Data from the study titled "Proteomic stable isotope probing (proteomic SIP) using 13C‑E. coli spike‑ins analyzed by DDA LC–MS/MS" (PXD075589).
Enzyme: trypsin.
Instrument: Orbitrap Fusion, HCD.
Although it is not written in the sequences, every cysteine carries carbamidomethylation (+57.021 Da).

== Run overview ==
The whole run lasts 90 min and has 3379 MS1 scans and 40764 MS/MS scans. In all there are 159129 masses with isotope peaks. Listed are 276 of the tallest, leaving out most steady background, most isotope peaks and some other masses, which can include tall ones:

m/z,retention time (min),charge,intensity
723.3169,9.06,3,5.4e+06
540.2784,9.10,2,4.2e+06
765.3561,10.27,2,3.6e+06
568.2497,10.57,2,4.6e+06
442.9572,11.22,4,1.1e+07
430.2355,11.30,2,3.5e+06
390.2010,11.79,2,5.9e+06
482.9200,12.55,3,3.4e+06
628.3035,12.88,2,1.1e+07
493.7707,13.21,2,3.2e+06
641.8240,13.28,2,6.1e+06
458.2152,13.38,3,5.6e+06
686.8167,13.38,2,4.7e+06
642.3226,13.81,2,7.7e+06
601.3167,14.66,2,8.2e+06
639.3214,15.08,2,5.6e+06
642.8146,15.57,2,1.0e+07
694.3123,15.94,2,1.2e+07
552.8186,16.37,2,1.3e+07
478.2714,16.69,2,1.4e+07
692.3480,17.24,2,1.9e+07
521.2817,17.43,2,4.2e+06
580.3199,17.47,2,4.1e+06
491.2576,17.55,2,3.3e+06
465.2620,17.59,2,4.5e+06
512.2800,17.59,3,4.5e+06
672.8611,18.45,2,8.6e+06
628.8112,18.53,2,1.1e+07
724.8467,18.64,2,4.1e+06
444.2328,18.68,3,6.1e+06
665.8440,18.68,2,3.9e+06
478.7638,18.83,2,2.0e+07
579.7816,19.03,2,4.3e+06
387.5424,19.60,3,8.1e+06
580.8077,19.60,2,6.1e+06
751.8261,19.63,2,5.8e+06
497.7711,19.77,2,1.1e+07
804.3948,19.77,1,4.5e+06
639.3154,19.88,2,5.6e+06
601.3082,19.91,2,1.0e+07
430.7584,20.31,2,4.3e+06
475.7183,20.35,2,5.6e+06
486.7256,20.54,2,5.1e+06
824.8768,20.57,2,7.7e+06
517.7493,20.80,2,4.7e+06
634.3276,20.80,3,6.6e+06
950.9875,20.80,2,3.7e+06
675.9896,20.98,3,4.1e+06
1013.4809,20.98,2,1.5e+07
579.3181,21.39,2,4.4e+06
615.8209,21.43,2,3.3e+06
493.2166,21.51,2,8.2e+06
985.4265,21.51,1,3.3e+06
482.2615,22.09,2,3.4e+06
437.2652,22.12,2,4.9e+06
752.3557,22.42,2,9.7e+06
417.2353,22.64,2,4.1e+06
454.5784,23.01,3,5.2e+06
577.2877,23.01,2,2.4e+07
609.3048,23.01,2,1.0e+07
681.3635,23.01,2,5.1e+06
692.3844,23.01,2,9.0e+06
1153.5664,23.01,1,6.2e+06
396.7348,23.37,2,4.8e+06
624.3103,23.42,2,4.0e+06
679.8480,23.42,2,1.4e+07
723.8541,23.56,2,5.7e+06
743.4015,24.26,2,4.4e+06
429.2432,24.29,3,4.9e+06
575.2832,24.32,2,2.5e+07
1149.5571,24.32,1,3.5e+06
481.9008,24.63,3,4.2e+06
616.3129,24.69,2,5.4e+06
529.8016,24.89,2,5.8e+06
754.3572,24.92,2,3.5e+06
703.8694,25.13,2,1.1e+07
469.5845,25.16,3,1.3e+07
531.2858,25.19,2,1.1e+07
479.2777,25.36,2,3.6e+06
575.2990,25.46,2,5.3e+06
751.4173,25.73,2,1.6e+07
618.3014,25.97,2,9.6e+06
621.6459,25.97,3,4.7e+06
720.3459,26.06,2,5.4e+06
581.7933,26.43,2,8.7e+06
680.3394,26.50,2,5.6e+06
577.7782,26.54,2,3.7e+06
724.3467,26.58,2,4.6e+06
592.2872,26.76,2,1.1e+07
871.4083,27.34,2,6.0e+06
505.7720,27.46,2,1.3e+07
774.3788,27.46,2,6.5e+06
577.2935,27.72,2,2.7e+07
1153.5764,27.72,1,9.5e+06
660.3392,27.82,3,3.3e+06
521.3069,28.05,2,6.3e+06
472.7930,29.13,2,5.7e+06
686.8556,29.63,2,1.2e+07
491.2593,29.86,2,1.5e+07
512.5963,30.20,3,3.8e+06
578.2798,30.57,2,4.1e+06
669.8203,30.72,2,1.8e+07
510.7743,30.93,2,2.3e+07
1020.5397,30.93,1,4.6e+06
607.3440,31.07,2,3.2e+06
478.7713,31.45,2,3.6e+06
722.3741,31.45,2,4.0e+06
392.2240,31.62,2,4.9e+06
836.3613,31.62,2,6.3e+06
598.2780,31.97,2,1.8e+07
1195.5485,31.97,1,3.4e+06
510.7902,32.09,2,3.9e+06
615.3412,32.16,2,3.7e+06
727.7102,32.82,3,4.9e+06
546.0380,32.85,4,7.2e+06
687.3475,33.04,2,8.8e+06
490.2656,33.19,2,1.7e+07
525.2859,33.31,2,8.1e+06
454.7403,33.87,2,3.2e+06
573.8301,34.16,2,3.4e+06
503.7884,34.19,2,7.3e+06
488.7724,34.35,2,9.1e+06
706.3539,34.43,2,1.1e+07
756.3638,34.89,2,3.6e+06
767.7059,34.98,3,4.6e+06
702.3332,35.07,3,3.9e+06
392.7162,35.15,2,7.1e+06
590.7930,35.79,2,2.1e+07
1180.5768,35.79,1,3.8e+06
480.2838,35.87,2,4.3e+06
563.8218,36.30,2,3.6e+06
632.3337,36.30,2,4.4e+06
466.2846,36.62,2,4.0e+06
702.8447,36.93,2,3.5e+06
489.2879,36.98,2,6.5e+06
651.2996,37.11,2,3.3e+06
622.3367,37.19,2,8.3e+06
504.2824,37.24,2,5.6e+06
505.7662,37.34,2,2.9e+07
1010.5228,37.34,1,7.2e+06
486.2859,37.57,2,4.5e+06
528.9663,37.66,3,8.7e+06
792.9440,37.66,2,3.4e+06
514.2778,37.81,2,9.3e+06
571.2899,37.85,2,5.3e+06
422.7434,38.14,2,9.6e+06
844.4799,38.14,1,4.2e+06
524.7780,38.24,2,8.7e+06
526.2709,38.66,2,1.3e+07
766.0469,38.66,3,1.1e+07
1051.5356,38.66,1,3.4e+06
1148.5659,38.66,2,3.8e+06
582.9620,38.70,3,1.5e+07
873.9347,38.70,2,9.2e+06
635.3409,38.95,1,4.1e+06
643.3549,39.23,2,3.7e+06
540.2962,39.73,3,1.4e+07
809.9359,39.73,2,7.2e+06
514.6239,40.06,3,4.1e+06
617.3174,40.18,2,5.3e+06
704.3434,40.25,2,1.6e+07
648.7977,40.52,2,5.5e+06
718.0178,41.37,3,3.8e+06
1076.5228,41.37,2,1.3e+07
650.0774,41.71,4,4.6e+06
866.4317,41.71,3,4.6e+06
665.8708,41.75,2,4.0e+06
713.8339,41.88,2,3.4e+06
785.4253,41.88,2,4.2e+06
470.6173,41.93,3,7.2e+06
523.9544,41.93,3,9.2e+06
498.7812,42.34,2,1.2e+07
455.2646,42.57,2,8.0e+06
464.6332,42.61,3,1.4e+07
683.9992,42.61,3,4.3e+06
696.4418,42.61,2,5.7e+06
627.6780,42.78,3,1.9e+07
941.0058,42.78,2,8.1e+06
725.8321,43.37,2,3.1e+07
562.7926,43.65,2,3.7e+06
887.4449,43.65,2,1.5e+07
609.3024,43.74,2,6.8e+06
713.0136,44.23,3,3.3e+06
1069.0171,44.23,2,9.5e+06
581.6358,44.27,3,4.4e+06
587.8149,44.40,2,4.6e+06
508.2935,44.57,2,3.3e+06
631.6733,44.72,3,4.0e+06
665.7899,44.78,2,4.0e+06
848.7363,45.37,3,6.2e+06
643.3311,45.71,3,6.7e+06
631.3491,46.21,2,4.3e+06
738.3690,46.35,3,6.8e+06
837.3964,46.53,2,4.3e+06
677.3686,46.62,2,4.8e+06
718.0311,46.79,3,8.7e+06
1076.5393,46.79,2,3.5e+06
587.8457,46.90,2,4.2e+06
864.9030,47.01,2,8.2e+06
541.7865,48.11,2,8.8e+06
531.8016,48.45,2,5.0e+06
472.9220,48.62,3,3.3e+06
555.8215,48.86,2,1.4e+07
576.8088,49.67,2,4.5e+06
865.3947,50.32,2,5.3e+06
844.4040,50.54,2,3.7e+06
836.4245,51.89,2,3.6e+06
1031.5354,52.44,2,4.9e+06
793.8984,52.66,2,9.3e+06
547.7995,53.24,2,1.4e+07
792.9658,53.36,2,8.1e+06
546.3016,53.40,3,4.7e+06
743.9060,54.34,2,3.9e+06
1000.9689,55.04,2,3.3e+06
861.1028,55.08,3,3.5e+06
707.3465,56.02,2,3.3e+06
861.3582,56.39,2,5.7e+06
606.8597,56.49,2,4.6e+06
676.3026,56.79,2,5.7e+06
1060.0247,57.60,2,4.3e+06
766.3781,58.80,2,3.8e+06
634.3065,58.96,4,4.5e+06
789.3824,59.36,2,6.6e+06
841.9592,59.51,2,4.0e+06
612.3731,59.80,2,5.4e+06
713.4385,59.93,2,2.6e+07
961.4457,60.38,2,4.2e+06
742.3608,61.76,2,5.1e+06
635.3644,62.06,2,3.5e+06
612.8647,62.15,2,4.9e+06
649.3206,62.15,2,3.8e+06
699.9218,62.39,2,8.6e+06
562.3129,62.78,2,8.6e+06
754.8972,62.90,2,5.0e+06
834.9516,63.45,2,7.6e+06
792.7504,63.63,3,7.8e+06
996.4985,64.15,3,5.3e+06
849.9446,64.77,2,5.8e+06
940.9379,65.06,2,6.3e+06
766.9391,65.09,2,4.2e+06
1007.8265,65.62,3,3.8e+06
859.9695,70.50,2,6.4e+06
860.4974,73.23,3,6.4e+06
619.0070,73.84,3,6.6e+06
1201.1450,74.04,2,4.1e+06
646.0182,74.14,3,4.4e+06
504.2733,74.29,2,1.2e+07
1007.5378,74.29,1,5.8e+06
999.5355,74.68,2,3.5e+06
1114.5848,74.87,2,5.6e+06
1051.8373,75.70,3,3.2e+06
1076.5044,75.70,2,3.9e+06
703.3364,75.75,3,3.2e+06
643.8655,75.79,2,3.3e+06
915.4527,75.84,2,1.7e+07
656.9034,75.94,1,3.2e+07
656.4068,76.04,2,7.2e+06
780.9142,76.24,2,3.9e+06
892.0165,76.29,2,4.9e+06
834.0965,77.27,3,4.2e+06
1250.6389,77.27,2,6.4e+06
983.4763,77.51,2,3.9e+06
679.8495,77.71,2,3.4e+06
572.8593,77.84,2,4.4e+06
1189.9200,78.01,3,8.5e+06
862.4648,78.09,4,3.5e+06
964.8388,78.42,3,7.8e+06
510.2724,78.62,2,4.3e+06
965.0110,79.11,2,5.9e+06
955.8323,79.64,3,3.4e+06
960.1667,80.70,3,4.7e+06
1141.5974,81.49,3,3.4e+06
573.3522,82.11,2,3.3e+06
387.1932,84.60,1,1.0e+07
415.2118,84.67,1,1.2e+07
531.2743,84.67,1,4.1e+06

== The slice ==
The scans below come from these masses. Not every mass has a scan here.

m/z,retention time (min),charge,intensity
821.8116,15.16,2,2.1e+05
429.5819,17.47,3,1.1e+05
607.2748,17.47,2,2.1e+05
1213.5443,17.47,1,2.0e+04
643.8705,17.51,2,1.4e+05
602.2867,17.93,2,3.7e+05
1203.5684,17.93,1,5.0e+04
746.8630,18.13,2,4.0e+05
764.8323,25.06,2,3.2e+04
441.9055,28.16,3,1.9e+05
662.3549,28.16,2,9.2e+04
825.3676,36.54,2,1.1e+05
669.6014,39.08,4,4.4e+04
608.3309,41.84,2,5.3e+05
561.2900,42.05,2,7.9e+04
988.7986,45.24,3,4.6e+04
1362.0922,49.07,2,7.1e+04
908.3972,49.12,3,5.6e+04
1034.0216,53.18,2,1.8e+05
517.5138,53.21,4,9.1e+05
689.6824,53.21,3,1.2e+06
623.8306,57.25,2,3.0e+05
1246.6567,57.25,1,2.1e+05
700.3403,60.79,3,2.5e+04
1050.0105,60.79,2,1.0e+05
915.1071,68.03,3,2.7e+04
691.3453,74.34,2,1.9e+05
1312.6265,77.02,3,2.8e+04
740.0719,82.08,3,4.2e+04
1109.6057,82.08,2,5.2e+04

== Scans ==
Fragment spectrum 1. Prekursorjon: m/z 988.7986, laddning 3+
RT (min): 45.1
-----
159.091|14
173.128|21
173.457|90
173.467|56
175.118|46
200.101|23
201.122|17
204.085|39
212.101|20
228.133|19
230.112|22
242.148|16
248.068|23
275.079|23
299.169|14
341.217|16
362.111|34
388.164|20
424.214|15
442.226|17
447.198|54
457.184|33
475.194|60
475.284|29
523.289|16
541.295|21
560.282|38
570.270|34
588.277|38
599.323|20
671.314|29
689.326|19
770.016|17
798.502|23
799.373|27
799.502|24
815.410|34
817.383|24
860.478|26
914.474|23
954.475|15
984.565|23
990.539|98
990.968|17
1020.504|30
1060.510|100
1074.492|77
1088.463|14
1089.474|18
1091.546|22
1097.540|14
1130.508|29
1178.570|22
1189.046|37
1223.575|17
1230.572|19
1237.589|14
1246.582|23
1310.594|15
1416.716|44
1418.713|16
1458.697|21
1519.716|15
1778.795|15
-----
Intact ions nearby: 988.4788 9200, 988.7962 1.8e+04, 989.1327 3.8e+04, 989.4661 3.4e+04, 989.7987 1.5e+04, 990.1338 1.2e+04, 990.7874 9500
Peaks accounted for: none made
Candidate: unidentified

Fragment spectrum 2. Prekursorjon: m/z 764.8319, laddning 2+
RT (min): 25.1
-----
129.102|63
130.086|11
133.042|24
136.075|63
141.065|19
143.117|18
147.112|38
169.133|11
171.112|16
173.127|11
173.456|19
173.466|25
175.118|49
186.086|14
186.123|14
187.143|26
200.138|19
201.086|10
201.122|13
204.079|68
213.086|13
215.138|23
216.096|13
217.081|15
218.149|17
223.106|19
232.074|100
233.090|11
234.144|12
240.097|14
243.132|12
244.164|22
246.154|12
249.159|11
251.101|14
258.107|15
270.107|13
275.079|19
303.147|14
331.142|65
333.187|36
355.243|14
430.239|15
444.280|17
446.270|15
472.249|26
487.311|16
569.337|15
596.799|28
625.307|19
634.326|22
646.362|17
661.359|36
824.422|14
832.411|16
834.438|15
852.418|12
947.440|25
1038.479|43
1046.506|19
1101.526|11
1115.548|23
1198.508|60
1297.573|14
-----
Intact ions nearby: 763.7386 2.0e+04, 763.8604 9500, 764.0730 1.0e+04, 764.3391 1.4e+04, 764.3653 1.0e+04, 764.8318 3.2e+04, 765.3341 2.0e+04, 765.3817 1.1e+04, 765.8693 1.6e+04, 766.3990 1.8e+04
Peaks accounted for: 232.074 -> b2; 204.079 -> a2; 331.142 -> b3; 136.075 -> imm(Y); 1198.508 -> y10; 175.118 -> y1; 1038.479 -> y9; 333.187 -> y3; 133.042 -> a1; 446.270 -> y4; 1297.573 -> y11; 303.147 -> a3; 852.418 -> y7
Candidate: CAVCGEENYIGTR
Conf.: 0.99
Close rivals: nothing close

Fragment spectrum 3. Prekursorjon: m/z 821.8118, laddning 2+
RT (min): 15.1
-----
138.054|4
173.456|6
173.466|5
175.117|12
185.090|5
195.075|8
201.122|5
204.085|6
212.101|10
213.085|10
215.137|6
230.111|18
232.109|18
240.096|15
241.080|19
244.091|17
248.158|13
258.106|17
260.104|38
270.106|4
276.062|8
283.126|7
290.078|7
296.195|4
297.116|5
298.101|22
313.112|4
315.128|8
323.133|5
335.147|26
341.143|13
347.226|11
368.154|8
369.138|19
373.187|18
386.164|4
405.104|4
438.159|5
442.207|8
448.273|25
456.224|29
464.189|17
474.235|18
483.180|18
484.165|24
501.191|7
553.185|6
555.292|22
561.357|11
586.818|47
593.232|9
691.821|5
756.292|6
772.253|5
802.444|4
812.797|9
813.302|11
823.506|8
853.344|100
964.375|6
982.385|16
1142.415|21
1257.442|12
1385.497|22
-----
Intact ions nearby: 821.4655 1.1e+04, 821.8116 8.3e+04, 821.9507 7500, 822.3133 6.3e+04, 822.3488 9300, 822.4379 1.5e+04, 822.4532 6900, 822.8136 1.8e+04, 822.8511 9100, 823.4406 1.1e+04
Peaks accounted for: 853.344 -> y6; 335.147 -> y2; 484.165 -> b5-NH3; 1385.497 -> y11; 298.101 -> b3-NH3; 1142.415 -> y8; 241.080 -> b2-NH3; 369.138 -> b4-NH3; 230.111 -> a2; 483.180 -> b5-H2O; 244.091 -> GAD internal; 464.189 -> y3; 258.106 -> b2; 982.385 -> y7; 240.096 -> b2-H2O; 1257.442 -> y9; 175.117 -> y1; 813.302 -> parent-H2O++ 13C; 593.232 -> y4; 812.797 -> parent-H2O++; 315.128 -> b3; 276.062 -> DC internal; 368.154 -> b4-H2O; 290.078 -> CE internal; 501.191 -> b5; 756.292 -> y5; 964.375 -> y7-H2O; 297.116 -> b3-H2O; 772.253 -> b7-H2O; 405.104 -> DCE internal; 386.164 -> b4
Candidate: QEGADCEPYEECR
Conf.: 0.99
Close rivals: nothing close

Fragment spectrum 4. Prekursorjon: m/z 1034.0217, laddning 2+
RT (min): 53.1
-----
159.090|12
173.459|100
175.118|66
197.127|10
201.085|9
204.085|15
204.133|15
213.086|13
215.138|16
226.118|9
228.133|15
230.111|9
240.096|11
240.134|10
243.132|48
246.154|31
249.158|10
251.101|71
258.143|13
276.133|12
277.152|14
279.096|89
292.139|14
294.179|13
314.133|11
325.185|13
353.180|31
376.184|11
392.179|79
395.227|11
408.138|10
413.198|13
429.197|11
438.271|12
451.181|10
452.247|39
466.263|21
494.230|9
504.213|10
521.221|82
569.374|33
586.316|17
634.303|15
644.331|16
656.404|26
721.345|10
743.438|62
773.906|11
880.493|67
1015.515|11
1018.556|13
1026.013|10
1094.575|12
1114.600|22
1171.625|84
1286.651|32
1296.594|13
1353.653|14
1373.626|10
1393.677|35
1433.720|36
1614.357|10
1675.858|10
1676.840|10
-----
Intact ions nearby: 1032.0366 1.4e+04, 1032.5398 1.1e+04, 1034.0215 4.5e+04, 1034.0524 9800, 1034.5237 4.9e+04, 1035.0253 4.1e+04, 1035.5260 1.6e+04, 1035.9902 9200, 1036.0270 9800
Peaks accounted for: 279.096 -> b2; 1171.625 -> y11; 521.221 -> b4; 392.179 -> b3; 251.101 -> a2; 880.493 -> y8; 175.118 -> y1; 743.438 -> y7; 243.132 -> IE internal; 1433.720 -> y13; 569.374 -> y5; 1286.651 -> y12; 246.154 -> y2; 656.404 -> y6; 1114.600 -> y10; 586.316 -> y11++; 215.138 -> IE-CO internal; 634.303 -> b5; 277.152 -> YI internal; 292.139 -> GPH internal; 376.184 -> IFD internal; 773.906 -> y14++; 429.197 -> GPHH internal; 1675.858 -> y15; 249.158 -> YI-CO internal
Candidate: DYIEIFDGPHHSSPLIAR
Conf.: 0.99
Close rivals: nothing close

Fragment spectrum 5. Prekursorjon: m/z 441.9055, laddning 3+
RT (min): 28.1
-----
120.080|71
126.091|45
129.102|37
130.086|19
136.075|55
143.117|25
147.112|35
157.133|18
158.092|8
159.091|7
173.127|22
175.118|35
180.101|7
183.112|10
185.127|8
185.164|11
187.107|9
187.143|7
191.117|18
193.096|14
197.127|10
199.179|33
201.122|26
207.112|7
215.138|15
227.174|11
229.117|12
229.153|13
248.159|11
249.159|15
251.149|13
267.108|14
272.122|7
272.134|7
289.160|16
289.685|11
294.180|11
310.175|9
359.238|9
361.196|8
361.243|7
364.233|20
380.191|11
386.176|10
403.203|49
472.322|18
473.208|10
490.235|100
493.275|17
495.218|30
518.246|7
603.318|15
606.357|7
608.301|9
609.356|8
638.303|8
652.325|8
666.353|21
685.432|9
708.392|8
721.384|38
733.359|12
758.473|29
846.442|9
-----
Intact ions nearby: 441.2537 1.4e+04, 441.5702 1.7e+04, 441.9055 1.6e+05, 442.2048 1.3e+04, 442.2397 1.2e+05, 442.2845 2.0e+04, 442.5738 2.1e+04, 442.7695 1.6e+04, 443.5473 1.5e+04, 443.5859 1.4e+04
Peaks accounted for: 721.384 -> b6; 175.118 -> y1; 199.179 -> a2; 364.233 -> b3; 493.275 -> b4; 289.160 -> y2; 603.318 -> y5; 227.174 -> b2; 158.092 -> y1-NH3; 361.196 -> b6++; 606.357 -> b5; 272.134 -> y2-NH3
Candidate: LLHELDGKENR
Conf.: 0.99
Close rivals: nothing close

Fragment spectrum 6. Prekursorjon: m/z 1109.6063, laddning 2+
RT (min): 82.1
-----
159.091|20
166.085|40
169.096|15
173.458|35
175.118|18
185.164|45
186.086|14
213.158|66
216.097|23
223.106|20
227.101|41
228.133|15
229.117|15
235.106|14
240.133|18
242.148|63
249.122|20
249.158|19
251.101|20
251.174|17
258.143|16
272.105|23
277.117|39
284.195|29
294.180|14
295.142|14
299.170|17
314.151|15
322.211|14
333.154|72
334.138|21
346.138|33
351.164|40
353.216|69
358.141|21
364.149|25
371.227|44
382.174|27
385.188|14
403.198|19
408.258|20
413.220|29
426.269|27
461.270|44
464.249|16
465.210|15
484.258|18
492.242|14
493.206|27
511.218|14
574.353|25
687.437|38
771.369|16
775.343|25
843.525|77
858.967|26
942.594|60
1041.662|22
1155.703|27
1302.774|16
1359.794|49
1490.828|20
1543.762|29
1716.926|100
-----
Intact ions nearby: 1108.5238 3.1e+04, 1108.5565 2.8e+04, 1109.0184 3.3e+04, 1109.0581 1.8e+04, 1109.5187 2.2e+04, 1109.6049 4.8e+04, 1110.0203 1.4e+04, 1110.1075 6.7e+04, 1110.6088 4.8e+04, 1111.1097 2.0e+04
Peaks accounted for: 1716.926 -> y17; 843.525 -> y9; 353.216 -> b4-H2O; 213.158 -> b2; 942.594 -> y10; 1359.794 -> y14; 185.164 -> a2; 371.227 -> b4; 461.270 -> y5; 227.101 -> PE internal; 687.437 -> y7; 284.195 -> b3; 1155.703 -> y12; 858.967 -> y17++; 574.353 -> y6; 1041.662 -> y11; 358.141 -> MPE internal; 1490.828 -> y15; 484.258 -> b5-H2O; 240.133 -> VAS-H2O internal; 1302.774 -> y13; 258.143 -> VAS internal
Candidate: LVASMPEMGFNVVGVLLGSGIK
Conf.: 0.99
Close rivals: nothing close

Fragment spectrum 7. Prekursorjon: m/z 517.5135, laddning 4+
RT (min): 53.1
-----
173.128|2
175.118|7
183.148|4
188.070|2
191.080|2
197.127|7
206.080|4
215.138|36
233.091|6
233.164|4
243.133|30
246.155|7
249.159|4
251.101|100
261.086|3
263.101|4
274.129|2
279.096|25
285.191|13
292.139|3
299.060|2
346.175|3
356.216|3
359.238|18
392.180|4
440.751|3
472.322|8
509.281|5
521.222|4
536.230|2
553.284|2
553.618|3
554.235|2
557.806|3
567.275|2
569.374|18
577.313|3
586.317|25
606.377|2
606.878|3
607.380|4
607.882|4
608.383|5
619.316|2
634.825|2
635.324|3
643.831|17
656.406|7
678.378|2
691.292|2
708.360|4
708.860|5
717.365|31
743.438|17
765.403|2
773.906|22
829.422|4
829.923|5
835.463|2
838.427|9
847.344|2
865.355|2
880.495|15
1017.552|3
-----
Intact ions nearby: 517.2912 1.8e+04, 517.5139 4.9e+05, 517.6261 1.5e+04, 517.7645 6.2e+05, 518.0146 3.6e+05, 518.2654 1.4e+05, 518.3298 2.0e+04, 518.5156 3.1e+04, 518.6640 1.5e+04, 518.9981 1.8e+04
Same neutral mass as scan 4, at another charge and at about the same time. The peaks in common include that scan's y1, y2, y5, y6, y7, y8, y11++ and y14++.
Peaks accounted for: 251.101 -> a2; 215.138 -> IE-CO internal; 717.365 -> y13++; 243.133 -> IE internal; 279.096 -> b2; 586.317 -> y11++; 773.906 -> y14++; 569.374 -> y5; 359.238 -> y3; 743.438 -> y7; 643.831 -> y12++; 880.495 -> y8; 285.191 -> y5++; 838.427 -> y15++; 472.322 -> y4; 246.155 -> y2; 175.118 -> y1; 656.406 -> y6; 509.281 -> y9++; 708.860 -> y13-H2O++ 13C; 829.923 -> y15-H2O++ 13C; 708.360 -> y13-H2O++; 392.180 -> b3; 829.422 -> y15-H2O++; 521.222 -> b4; 263.101 -> FD internal; 292.139 -> GPH internal; 261.086 -> b2-H2O; 440.751 -> y8++; 557.806 -> y10++; 577.313 -> y11-H2O++; 1017.552 -> y9; 635.324 -> y12-H2O++ 13C; 356.216 -> IEI internal; 634.825 -> y12-H2O++
Candidate: DYIEIFDGPHHSSPLIAR
Conf.: 0.99
Close rivals: nothing close

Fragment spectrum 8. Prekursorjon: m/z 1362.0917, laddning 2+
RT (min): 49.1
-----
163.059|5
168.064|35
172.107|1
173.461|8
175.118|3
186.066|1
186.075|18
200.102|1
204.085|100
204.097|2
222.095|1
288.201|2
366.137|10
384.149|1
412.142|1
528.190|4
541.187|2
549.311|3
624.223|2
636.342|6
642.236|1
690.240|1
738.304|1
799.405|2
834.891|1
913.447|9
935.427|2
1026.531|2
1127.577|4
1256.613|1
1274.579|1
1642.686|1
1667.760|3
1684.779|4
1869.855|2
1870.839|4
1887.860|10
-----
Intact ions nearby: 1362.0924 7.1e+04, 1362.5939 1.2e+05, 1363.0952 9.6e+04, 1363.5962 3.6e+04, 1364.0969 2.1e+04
Peaks accounted for: 204.085 -> HexNAc oxonium; 168.064 -> HexNAc-2H2O oxonium; 186.075 -> HexNAc-H2O oxonium; 366.137 -> HexHexNAc oxonium; 1887.860 -> Y1; 913.447 -> y7; 636.342 -> y5; 528.190 -> Hex2HexNAc oxonium; 1127.577 -> y9; 1684.779 -> Y0; 549.311 -> y4; 175.118 -> y1; 799.405 -> y6; 1026.531 -> y8; 288.201 -> y2; 541.187 -> b5-NH3; 412.142 -> b4-NH3; 200.102 -> b2; 1256.613 -> y10; 172.107 -> a2; 642.236 -> b6-NH3
Candidate: QADNETINYSNFLR carrying about 1038 Da of N-glycan of unsettled composition
Conf.: 0.90
Close rivals: nothing close

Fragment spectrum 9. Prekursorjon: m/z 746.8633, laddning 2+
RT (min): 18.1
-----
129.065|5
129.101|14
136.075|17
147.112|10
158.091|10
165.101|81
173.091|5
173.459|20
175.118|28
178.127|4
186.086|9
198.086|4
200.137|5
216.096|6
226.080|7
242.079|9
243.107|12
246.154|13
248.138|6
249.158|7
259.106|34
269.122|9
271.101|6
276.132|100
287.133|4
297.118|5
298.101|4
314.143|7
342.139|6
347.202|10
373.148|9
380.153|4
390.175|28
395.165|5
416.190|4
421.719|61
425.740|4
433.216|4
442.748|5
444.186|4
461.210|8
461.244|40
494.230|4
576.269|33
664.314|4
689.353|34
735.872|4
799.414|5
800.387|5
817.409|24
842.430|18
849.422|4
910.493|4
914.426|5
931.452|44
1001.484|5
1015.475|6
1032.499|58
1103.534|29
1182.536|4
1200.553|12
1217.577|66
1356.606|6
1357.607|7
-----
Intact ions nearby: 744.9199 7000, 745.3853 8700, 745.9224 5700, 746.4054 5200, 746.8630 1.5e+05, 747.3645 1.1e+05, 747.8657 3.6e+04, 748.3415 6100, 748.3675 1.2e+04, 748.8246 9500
Peaks accounted for: 276.132 -> b2; 1217.577 -> y11; 1032.499 -> y9; 931.452 -> y8; 461.244 -> y4; 259.106 -> b2-NH3; 689.353 -> y6; 576.269 -> y5; 1103.534 -> y10; 175.118 -> y1; 390.175 -> b3; 817.409 -> y7; 246.154 -> y2; 243.107 -> QN internal; 1200.553 -> y11-NH3; 347.202 -> y3; 158.091 -> y1-NH3; 269.122 -> NAT-H2O internal; 373.148 -> b3-NH3; 186.086 -> NA internal; 461.210 -> b4; 314.143 -> QNA internal; 216.096 -> TN internal; 1015.475 -> y9-NH3; 248.138 -> a2; 800.387 -> y7-NH3; 914.426 -> y8-NH3; 173.091 -> AT internal; 198.086 -> TN-H2O internal; 664.314 -> y12-H2O++; 433.216 -> a4; 287.133 -> NAT internal; 444.186 -> b4-NH3
Candidate: FQNATNQLDNTAR
Conf.: 0.99
Close rivals: nothing close

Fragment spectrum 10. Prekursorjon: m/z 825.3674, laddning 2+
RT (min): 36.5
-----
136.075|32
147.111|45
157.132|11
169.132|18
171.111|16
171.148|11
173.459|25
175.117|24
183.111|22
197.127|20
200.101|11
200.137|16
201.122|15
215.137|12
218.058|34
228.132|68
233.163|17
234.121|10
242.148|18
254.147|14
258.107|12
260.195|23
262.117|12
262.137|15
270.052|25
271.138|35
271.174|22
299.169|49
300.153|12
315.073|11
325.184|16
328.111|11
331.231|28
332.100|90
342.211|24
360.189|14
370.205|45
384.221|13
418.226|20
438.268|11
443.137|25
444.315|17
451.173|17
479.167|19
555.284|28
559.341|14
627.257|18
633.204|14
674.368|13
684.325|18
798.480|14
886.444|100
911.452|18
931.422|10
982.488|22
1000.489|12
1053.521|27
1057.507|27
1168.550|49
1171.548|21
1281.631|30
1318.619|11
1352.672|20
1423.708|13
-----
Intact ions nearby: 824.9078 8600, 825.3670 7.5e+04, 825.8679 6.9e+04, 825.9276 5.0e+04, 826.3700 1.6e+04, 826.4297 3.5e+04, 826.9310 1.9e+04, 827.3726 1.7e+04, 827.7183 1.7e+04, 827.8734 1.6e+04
Peaks accounted for: 886.444 -> y8; 332.100 -> b3; 147.111 -> y1; 218.058 -> b2; 331.231 -> y3; 1057.507 -> y10; 443.137 -> PDDD internal; 260.195 -> y2; 1171.548 -> y11; 479.167 -> b4; 627.257 -> PDDDLA internal; 451.173 -> a4; 444.315 -> y4; 559.341 -> y5; 633.204 -> b6-NH3; 674.368 -> y6; 1000.489 -> y9; 300.153 -> DLA internal; 1318.619 -> y12; 328.111 -> PDD internal; 315.073 -> b3-NH3
Candidate: CGNFNGNPDDDLALK
Conf.: 0.99
Close rivals: nothing close

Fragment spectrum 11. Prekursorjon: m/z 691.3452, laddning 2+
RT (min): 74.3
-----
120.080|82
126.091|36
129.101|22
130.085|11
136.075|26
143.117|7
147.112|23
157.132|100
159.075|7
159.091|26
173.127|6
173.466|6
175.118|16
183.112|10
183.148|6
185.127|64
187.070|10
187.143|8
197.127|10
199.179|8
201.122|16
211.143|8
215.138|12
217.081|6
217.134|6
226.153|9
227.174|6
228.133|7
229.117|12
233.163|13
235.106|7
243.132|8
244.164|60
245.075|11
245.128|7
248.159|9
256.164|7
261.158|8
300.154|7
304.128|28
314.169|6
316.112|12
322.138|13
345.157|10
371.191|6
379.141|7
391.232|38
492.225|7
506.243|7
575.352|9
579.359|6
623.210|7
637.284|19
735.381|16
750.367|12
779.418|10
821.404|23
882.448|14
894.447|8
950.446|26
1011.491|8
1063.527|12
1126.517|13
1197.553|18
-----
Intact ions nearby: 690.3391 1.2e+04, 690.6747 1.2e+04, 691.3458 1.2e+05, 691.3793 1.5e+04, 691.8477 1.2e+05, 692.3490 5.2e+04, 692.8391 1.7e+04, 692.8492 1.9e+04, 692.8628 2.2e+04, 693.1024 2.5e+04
Peaks accounted for: 157.132 -> a2; 120.080 -> imm(F); 185.127 -> b2; 244.164 -> y2; 391.232 -> y3; 147.112 -> y1; 129.101 -> y1-H2O; 1197.553 -> y10; 735.381 -> y6; 882.448 -> y7; 233.163 -> LF-CO internal; 1126.517 -> y9; 316.112 -> ADE internal; 245.075 -> DE internal; 130.085 -> y1-NH3; 187.070 -> AD internal; 345.157 -> CAL internal; 226.153 -> y2-H2O; 575.352 -> y5; 261.158 -> LF internal; 1011.491 -> y8; 379.141 -> FCA internal; 300.154 -> LAD internal; 245.128 -> FP internal; 159.075 -> AD-CO internal; 256.164 -> b3; 492.225 -> FCAL internal; 217.134 -> FP-CO internal; 371.191 -> b4; 217.081 -> DE-CO internal
Candidate: ALADEFCALFPK
Conf.: 0.99
Close rivals: nothing close

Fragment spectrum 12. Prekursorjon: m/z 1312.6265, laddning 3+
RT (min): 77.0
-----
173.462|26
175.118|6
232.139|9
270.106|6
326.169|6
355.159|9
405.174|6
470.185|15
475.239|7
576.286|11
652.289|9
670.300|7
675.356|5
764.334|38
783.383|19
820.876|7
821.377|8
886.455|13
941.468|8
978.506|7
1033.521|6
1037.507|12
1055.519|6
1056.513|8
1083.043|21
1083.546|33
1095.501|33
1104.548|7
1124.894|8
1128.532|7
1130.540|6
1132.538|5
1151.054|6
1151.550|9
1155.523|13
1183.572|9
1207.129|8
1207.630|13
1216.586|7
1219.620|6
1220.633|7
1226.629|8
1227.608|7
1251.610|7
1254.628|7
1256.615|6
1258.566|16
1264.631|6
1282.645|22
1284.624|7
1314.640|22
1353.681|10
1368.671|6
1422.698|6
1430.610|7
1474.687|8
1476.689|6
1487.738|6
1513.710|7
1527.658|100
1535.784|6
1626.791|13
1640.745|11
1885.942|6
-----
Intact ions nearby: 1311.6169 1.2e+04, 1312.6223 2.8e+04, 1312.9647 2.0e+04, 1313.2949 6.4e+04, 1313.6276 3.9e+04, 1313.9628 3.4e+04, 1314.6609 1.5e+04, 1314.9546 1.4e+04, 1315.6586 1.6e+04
Peaks accounted for: 1527.658 -> y13; 764.334 -> y13++; 1095.501 -> y9; 1282.645 -> b12; 1258.566 -> y10; 470.185 -> PEQD internal; 1626.791 -> b15; 1155.523 -> y20++; 1037.507 -> b10-H2O; 1640.745 -> y14; 576.286 -> y5; 1353.681 -> b13; 232.139 -> y2; 355.159 -> PEQ internal; 1183.572 -> b11; 821.377 -> y14++ 13C; 1056.513 -> b10 13C; 820.876 -> y14++; 475.239 -> y4; 1513.710 -> b14; 670.300 -> PEQDSL internal; 1430.610 -> y12; 1055.519 -> b10; 270.106 -> PGD internal; 1264.631 -> b12-H2O; 175.118 -> y1; 326.169 -> EPV internal; 675.356 -> y6
Candidate: AEPVELSDTIQVACIPEQDSLLPGDYPCYVTGWGR
Conf.: 0.90
Close rivals: nothing close

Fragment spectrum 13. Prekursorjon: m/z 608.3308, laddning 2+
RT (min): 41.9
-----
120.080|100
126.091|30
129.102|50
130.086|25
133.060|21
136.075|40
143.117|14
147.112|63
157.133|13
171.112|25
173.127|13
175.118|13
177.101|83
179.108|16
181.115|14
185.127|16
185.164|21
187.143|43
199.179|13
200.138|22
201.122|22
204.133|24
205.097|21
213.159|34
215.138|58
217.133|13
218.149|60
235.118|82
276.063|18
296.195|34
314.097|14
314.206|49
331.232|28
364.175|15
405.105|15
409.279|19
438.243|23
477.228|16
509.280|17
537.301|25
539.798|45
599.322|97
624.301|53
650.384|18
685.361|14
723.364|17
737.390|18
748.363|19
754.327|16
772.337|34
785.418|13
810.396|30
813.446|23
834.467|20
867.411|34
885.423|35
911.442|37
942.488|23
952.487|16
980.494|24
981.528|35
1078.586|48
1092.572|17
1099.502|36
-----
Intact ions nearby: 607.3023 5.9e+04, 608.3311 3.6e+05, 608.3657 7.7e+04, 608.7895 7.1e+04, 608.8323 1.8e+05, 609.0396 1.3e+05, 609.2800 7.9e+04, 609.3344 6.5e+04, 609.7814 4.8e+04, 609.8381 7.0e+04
Peaks accounted for: 120.080 -> imm(F); 599.322 -> parent-H2O++; 235.118 -> b2; 147.112 -> y1; 218.149 -> y2; 129.102 -> y1-H2O; 314.206 -> y3-NH3; 1078.586 -> y9; 539.798 -> y9++; 981.528 -> y8; 885.423 -> b7; 772.337 -> b6; 867.411 -> b7-H2O; 296.195 -> y5++; 331.232 -> y3; 130.086 -> y1-NH3; 980.494 -> b8-H2O; 201.122 -> y2-NH3; 200.138 -> y2-H2O; 834.467 -> y7; 748.363 -> PFDQFI internal; 185.127 -> LA internal; 754.327 -> b6-H2O; 364.175 -> b3-H2O; 157.133 -> LA-CO internal
Candidate: HPFDQFILAK
Conf.: 0.99
Close rivals: nothing close
Likely also present: IGMTSVFSADGK, 2+, precursor 606.80. Ions: 171.112 -> b2; 204.133 -> y2; 477.228 -> y5; 723.364 -> y7; 810.396 -> y8; 911.442 -> y9; 1099.502 -> y11

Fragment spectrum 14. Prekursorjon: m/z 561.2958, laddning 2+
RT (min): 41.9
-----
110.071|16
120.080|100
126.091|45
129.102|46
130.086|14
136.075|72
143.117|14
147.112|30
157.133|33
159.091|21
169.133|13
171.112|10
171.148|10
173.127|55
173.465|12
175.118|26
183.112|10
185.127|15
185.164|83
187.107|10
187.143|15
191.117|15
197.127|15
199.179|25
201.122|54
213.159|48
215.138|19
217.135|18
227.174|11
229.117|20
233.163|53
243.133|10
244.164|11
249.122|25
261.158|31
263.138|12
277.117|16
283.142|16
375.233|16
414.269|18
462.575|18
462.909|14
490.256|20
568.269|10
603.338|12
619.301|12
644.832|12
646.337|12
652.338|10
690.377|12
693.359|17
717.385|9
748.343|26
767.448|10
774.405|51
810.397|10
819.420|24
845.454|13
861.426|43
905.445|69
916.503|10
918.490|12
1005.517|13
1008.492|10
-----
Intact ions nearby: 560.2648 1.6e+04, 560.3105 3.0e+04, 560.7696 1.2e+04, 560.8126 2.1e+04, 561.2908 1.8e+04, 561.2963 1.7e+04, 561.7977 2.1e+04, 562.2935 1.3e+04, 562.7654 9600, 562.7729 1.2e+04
Peaks accounted for: 120.080 -> imm(F); 233.163 -> a2; 861.426 -> y7; 261.158 -> b2; 175.118 -> y1; 748.343 -> y6; 375.233 -> y3; 619.301 -> y5; 1008.492 -> y8
Candidate: LFIEDESIR
Conf.: 0.55
Close rivals: LFIESNSPSK - 0.40
Another sequence also explains some of the peaks.

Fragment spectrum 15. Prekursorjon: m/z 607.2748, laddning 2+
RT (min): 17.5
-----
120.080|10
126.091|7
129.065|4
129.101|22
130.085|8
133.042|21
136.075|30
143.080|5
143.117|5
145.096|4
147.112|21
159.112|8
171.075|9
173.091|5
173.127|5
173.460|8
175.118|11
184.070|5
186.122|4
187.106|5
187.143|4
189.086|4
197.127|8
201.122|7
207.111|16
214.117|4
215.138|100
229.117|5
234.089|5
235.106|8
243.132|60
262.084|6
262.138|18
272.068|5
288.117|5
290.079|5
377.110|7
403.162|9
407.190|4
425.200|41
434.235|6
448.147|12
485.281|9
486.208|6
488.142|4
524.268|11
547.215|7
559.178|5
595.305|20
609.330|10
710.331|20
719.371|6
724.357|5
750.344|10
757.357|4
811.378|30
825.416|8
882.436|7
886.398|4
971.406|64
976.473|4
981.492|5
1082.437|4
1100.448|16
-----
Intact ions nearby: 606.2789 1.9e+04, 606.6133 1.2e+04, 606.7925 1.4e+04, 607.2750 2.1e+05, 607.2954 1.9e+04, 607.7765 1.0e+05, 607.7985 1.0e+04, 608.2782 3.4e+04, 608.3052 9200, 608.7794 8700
Peaks accounted for: 215.138 -> a2; 971.406 -> y8; 243.132 -> b2; 425.200 -> y3; 136.075 -> imm(Y); 811.378 -> y7; 129.101 -> y1-H2O; 133.042 -> imm(C(cam)); 147.112 -> y1; 710.331 -> y6; 595.305 -> y5; 262.138 -> y2; 1100.448 -> y9; 448.147 -> CTDA internal; 524.268 -> y4; 403.162 -> b3; 130.085 -> y1-NH3; 377.110 -> CTD internal; 486.208 -> y8++; 262.084 -> CT internal; 272.068 -> EC-H2O internal; 290.079 -> EC internal; 234.089 -> CT-CO internal; 288.117 -> TDA internal; 407.190 -> y3-H2O; 1082.437 -> y9-H2O
Candidate: LECTDAVYDK
Conf.: 0.99
Close rivals: nothing close

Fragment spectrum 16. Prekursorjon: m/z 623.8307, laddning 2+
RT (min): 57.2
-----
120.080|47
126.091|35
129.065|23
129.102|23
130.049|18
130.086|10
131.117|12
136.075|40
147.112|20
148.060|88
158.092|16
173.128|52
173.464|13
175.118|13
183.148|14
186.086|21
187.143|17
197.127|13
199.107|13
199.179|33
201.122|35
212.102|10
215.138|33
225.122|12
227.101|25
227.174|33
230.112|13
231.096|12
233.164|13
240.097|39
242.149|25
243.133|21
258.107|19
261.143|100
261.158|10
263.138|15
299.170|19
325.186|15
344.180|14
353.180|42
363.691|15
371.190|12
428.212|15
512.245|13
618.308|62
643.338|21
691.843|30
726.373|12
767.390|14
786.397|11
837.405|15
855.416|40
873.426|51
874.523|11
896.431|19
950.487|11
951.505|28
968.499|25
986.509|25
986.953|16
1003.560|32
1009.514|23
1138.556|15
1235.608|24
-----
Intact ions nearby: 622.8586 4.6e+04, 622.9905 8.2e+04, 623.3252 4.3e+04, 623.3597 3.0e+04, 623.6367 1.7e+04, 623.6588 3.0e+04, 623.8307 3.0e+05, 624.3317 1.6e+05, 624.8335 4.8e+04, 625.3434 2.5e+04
Peaks accounted for: 261.143 -> y2; 148.060 -> y1; 173.128 -> a2; 873.426 -> b9; 855.416 -> b9-H2O; 201.122 -> b2; 986.509 -> b10; 968.499 -> b10-H2O; 243.133 -> y2-H2O; 643.338 -> b7; 299.170 -> GQI internal; 130.049 -> y1-H2O; 344.180 -> ITE internal; 512.245 -> b6-H2O; 726.373 -> b8-H2O
Candidate: TVGSGQITEILE
Conf.: 0.90
Close rivals: nothing close

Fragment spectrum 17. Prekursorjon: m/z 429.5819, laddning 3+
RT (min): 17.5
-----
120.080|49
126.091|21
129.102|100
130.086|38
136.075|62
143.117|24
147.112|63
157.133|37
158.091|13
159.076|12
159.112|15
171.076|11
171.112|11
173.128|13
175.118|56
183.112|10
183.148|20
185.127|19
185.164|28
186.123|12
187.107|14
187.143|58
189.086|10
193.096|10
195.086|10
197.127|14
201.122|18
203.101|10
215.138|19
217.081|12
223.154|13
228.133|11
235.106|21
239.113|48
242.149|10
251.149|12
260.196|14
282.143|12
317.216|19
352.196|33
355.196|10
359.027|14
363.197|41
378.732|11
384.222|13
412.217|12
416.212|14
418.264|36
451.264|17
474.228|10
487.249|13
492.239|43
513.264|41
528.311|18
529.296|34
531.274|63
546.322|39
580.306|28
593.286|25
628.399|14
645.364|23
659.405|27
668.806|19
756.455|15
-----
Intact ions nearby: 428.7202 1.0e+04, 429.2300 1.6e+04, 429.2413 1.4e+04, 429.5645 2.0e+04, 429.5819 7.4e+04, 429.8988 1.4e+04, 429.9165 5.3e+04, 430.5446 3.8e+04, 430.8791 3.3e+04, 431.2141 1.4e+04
Peaks accounted for: 129.102 -> y1-H2O; 147.112 -> y1; 531.274 -> b5; 513.264 -> b5-H2O; 546.322 -> y5; 130.086 -> y1-NH3; 418.264 -> y4; 529.296 -> y5-NH3; 659.405 -> y6; 317.216 -> y3; 528.311 -> y5-H2O; 201.122 -> y4-NH3++; 756.455 -> y7; 159.112 -> y3++; 260.196 -> y2; 412.217 -> b4-H2O; 378.732 -> y7++
Candidate: KSVDTPLQTGIK
Conf.: 0.99
Close rivals: nothing close

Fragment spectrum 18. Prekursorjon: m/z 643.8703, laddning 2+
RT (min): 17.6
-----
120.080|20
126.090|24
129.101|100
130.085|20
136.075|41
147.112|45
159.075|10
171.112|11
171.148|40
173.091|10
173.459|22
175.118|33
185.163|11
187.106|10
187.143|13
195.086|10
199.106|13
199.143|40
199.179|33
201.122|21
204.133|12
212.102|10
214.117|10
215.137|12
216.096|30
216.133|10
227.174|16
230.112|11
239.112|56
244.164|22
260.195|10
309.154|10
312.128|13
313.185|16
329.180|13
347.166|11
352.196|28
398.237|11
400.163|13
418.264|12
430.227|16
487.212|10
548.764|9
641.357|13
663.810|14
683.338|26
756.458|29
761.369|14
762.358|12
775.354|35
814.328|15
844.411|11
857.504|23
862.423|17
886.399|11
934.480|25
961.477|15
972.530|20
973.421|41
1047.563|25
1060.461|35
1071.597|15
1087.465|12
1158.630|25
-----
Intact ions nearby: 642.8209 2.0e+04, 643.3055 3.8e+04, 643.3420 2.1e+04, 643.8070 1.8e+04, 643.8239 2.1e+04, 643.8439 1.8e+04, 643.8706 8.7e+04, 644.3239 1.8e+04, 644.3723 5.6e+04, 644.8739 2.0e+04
Same neutral mass as scan 17, at another charge and at about the same time. Shared peaks include that scan's y1, y2, y4 and y7.
Peaks accounted for: 129.101 -> y1-H2O; 147.112 -> y1; 756.458 -> y7; 1158.630 -> y11; 857.504 -> y8; 972.530 -> y9; 130.085 -> y1-NH3; 430.227 -> b4; 1071.597 -> y10; 199.106 -> b2-NH3; 418.264 -> y4; 216.133 -> b2; 260.195 -> y2
Candidate: KSVDTPLQTGIK
Conf.: 0.99
Close rivals: nothing close

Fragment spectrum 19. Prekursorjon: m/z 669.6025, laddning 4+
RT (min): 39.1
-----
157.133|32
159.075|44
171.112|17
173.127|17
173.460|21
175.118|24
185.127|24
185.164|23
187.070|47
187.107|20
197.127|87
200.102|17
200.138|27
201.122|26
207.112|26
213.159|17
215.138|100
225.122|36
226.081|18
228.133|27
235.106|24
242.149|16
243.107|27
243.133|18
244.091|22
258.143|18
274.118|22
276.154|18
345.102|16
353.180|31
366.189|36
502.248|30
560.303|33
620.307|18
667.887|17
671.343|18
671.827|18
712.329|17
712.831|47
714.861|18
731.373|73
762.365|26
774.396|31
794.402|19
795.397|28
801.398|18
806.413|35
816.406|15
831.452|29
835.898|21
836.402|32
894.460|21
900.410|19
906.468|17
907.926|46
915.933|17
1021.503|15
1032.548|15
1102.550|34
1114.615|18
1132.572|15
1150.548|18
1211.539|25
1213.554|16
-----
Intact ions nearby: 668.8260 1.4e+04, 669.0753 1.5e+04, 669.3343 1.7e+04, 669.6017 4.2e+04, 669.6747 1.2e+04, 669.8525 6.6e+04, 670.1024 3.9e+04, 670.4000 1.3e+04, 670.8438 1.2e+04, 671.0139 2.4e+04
Peaks accounted for: 215.138 -> a2; 731.373 -> y6; 225.122 -> b2-H2O; 366.189 -> y6++; 1102.550 -> y11; 353.180 -> b3-H2O; 831.452 -> y16++; 243.133 -> b2; 620.307 -> y12++; 258.143 -> SGI internal
Candidate: EIQNQTN[+0.9840]GKPLVLHGGSGIPQEMVK
Conf.: 0.45
Close rivals: EIQN[+0.9840]QTNGKPLVLHGGSGIPQEMVK - 0.10

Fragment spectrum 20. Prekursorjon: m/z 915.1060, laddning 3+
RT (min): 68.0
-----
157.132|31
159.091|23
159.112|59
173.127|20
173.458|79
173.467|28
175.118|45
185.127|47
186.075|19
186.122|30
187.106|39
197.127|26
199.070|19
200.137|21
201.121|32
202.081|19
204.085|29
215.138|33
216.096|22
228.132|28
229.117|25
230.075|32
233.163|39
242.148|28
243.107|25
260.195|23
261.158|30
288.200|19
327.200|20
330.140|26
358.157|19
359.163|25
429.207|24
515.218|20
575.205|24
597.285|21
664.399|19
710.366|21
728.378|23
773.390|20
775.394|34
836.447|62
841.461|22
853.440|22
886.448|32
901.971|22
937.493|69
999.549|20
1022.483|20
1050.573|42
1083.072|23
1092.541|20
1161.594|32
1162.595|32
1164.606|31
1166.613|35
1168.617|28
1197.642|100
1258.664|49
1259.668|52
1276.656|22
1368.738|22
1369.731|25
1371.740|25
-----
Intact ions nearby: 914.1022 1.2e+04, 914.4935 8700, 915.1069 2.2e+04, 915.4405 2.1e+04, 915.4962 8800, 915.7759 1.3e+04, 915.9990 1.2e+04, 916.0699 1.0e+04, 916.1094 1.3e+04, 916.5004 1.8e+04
Peaks accounted for: 1197.642 -> y10; 937.493 -> y8; 836.447 -> y7; 1050.573 -> y9; 260.195 -> y2; 515.218 -> b5; 202.081 -> b2; 664.399 -> y5
Candidate: NSNQADQTCVSQNVFLTGDLYQIK
Conf.: 0.90
Close rivals: nothing close

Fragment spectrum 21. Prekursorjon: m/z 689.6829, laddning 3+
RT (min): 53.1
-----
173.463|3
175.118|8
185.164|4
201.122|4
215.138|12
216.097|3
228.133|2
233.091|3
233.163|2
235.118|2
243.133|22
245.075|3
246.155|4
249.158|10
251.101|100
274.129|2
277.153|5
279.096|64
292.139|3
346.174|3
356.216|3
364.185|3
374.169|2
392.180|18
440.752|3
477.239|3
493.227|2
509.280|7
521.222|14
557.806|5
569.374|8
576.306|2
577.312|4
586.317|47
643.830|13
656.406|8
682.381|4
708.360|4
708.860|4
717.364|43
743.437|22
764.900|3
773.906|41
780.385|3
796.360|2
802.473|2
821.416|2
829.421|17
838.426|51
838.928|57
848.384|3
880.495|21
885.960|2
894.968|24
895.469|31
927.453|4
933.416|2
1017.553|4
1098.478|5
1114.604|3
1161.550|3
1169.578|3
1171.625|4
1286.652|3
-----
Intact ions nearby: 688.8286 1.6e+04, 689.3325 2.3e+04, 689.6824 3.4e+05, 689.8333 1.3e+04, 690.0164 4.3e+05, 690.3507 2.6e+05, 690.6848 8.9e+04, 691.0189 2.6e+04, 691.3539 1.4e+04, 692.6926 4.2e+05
Same neutral mass as scan 4, at another charge and at about the same time. Recurring here: that scan's y6, y7, y8, y10, y11, y11++, y12 and y14++.
Peaks accounted for: 251.101 -> a2; 279.096 -> b2; 838.928 -> y15++ 13C; 838.426 -> y15++; 586.317 -> y11++; 717.364 -> y13++; 773.906 -> y14++; 895.469 -> y16++ 13C; 894.968 -> y16++; 743.437 -> y7; 243.133 -> IE internal; 880.495 -> y8; 392.180 -> b3; 829.421 -> y15-H2O++; 521.222 -> b4; 643.830 -> y12++; 215.138 -> IE-CO internal; 249.158 -> YI-CO internal; 175.118 -> y1; 656.406 -> y6; 569.374 -> y5; 509.280 -> y9++; 277.153 -> YI internal; 557.806 -> y10++; 1171.625 -> y11; 577.312 -> y11-H2O++; 708.860 -> y13-H2O++ 13C; 246.155 -> y2; 708.360 -> y13-H2O++; 1017.553 -> y9; 292.139 -> GPH internal; 1114.604 -> y10; 364.185 -> a3; 440.752 -> y8++; 764.900 -> y14-H2O++; 356.216 -> IEI internal; 1286.652 -> y12; 493.227 -> a4; 374.169 -> b3-H2O; 235.118 -> PH internal; 885.960 -> y16-H2O++
Candidate: DYIEIFDGPHHSSPLIAR
Conf.: 0.99
Close rivals: nothing close

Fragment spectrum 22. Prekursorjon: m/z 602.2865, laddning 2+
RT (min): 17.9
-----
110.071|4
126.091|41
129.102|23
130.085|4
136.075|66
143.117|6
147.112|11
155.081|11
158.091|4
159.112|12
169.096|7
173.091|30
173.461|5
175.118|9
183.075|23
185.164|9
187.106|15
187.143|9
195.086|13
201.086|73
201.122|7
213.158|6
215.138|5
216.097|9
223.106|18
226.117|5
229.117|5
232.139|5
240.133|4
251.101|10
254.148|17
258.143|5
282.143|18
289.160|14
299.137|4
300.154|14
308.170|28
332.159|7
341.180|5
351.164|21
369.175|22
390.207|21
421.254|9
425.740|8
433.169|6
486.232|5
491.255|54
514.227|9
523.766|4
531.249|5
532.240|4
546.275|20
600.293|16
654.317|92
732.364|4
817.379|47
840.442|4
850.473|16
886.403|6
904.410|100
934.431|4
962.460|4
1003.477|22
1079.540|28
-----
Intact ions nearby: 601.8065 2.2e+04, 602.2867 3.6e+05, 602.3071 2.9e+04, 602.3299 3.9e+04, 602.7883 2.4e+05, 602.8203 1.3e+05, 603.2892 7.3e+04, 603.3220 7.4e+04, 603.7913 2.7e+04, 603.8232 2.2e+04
Peaks accounted for: 904.410 -> y8; 654.317 -> y6; 201.086 -> b2; 136.075 -> imm(Y); 491.255 -> y5; 817.379 -> y7; 173.091 -> a2; 183.075 -> b2-H2O; 369.175 -> b4-H2O; 1003.477 -> y9; 390.207 -> y4; 223.106 -> SY-CO internal; 282.143 -> b3-H2O; 187.106 -> VS internal; 300.154 -> b3; 289.160 -> y3; 159.112 -> VS-CO internal; 251.101 -> SY internal; 216.097 -> TGG internal; 175.118 -> y1; 169.096 -> VS-H2O internal; 886.403 -> y8-H2O; 258.143 -> AVS internal; 232.139 -> y2; 158.091 -> y1-NH3; 240.133 -> AVS-H2O internal; 532.240 -> b5-H2O
Candidate: EAVSYYTTGGR
Conf.: 0.99
Close rivals: nothing close

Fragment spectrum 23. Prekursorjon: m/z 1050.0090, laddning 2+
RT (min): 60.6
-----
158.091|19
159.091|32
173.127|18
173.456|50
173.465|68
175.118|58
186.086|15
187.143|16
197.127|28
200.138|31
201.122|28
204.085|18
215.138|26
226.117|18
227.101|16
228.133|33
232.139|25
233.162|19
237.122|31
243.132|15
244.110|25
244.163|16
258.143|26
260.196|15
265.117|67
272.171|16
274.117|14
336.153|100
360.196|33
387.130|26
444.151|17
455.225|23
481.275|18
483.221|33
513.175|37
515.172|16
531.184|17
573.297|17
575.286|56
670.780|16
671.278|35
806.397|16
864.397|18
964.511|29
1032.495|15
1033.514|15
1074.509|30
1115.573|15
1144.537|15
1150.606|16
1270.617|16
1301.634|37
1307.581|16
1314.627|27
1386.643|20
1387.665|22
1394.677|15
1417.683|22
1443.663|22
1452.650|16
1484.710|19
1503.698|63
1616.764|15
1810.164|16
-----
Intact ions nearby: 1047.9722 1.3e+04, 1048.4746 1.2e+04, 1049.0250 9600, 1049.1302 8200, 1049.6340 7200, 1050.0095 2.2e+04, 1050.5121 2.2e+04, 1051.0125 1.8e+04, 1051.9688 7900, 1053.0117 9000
Peaks accounted for: 336.153 -> b3; 265.117 -> b2; 1503.698 -> y15; 175.118 -> y1; 575.286 -> y6; 1301.634 -> y13; 483.221 -> b4; 228.133 -> GGI internal; 360.196 -> y4; 237.122 -> a2; 1074.509 -> y10; 232.139 -> y2; 455.225 -> a4; 158.091 -> y1-NH3; 1616.764 -> y16; 186.086 -> GAG internal
Candidate: TYAFISDGGIQEEISQGAGR
Conf.: 0.99
Close rivals: nothing close

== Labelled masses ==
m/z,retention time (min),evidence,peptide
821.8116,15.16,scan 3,QEGADCEPYEECR
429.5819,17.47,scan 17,KSVDTPLQTGIK
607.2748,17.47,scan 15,LECTDAVYDK
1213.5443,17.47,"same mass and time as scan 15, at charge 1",LECTDAVYDK
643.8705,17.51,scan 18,KSVDTPLQTGIK
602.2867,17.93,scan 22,EAVSYYTTGGR
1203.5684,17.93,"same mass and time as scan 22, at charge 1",EAVSYYTTGGR
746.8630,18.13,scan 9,FQNATNQLDNTAR
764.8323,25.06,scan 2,CAVCGEENYIGTR
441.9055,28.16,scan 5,LLHELDGKENR
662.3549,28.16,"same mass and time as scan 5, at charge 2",LLHELDGKENR
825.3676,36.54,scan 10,CGNFNGNPDDDLALK
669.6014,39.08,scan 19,EIQNQTN[+0.9840]GKPLVLHGGSGIPQEMVK (only a guess)
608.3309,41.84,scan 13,HPFDQFILAK
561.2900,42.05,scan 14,LFIEDESIR (uncertain)
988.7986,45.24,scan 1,not assigned
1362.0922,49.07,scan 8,"QADNETINYSNFLR with an N-glycan of about 1038 Da, composition not settled"
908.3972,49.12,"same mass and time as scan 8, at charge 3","QADNETINYSNFLR, glycosylated (about 1038 Da of glycan, composition uncertain)"
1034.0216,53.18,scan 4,DYIEIFDGPHHSSPLIAR
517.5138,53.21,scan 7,DYIEIFDGPHHSSPLIAR
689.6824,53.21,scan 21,DYIEIFDGPHHSSPLIAR
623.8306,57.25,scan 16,TVGSGQITEILE
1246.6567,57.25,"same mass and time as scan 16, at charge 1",TVGSGQITEILE
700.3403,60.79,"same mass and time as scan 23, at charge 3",TYAFISDGGIQEEISQGAGR
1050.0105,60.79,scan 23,TYAFISDGGIQEEISQGAGR
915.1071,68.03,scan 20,NSNQADQTCVSQNVFLTGDLYQIK
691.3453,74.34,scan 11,ALADEFCALFPK
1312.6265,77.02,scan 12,AEPVELSDTIQVACIPEQDSLLPGDYPCYVTGWGR
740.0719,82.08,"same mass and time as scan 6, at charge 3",LVASMPEMGFNVVGVLLGSGIK
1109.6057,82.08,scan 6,LVASMPEMGFNVVGVLLGSGIK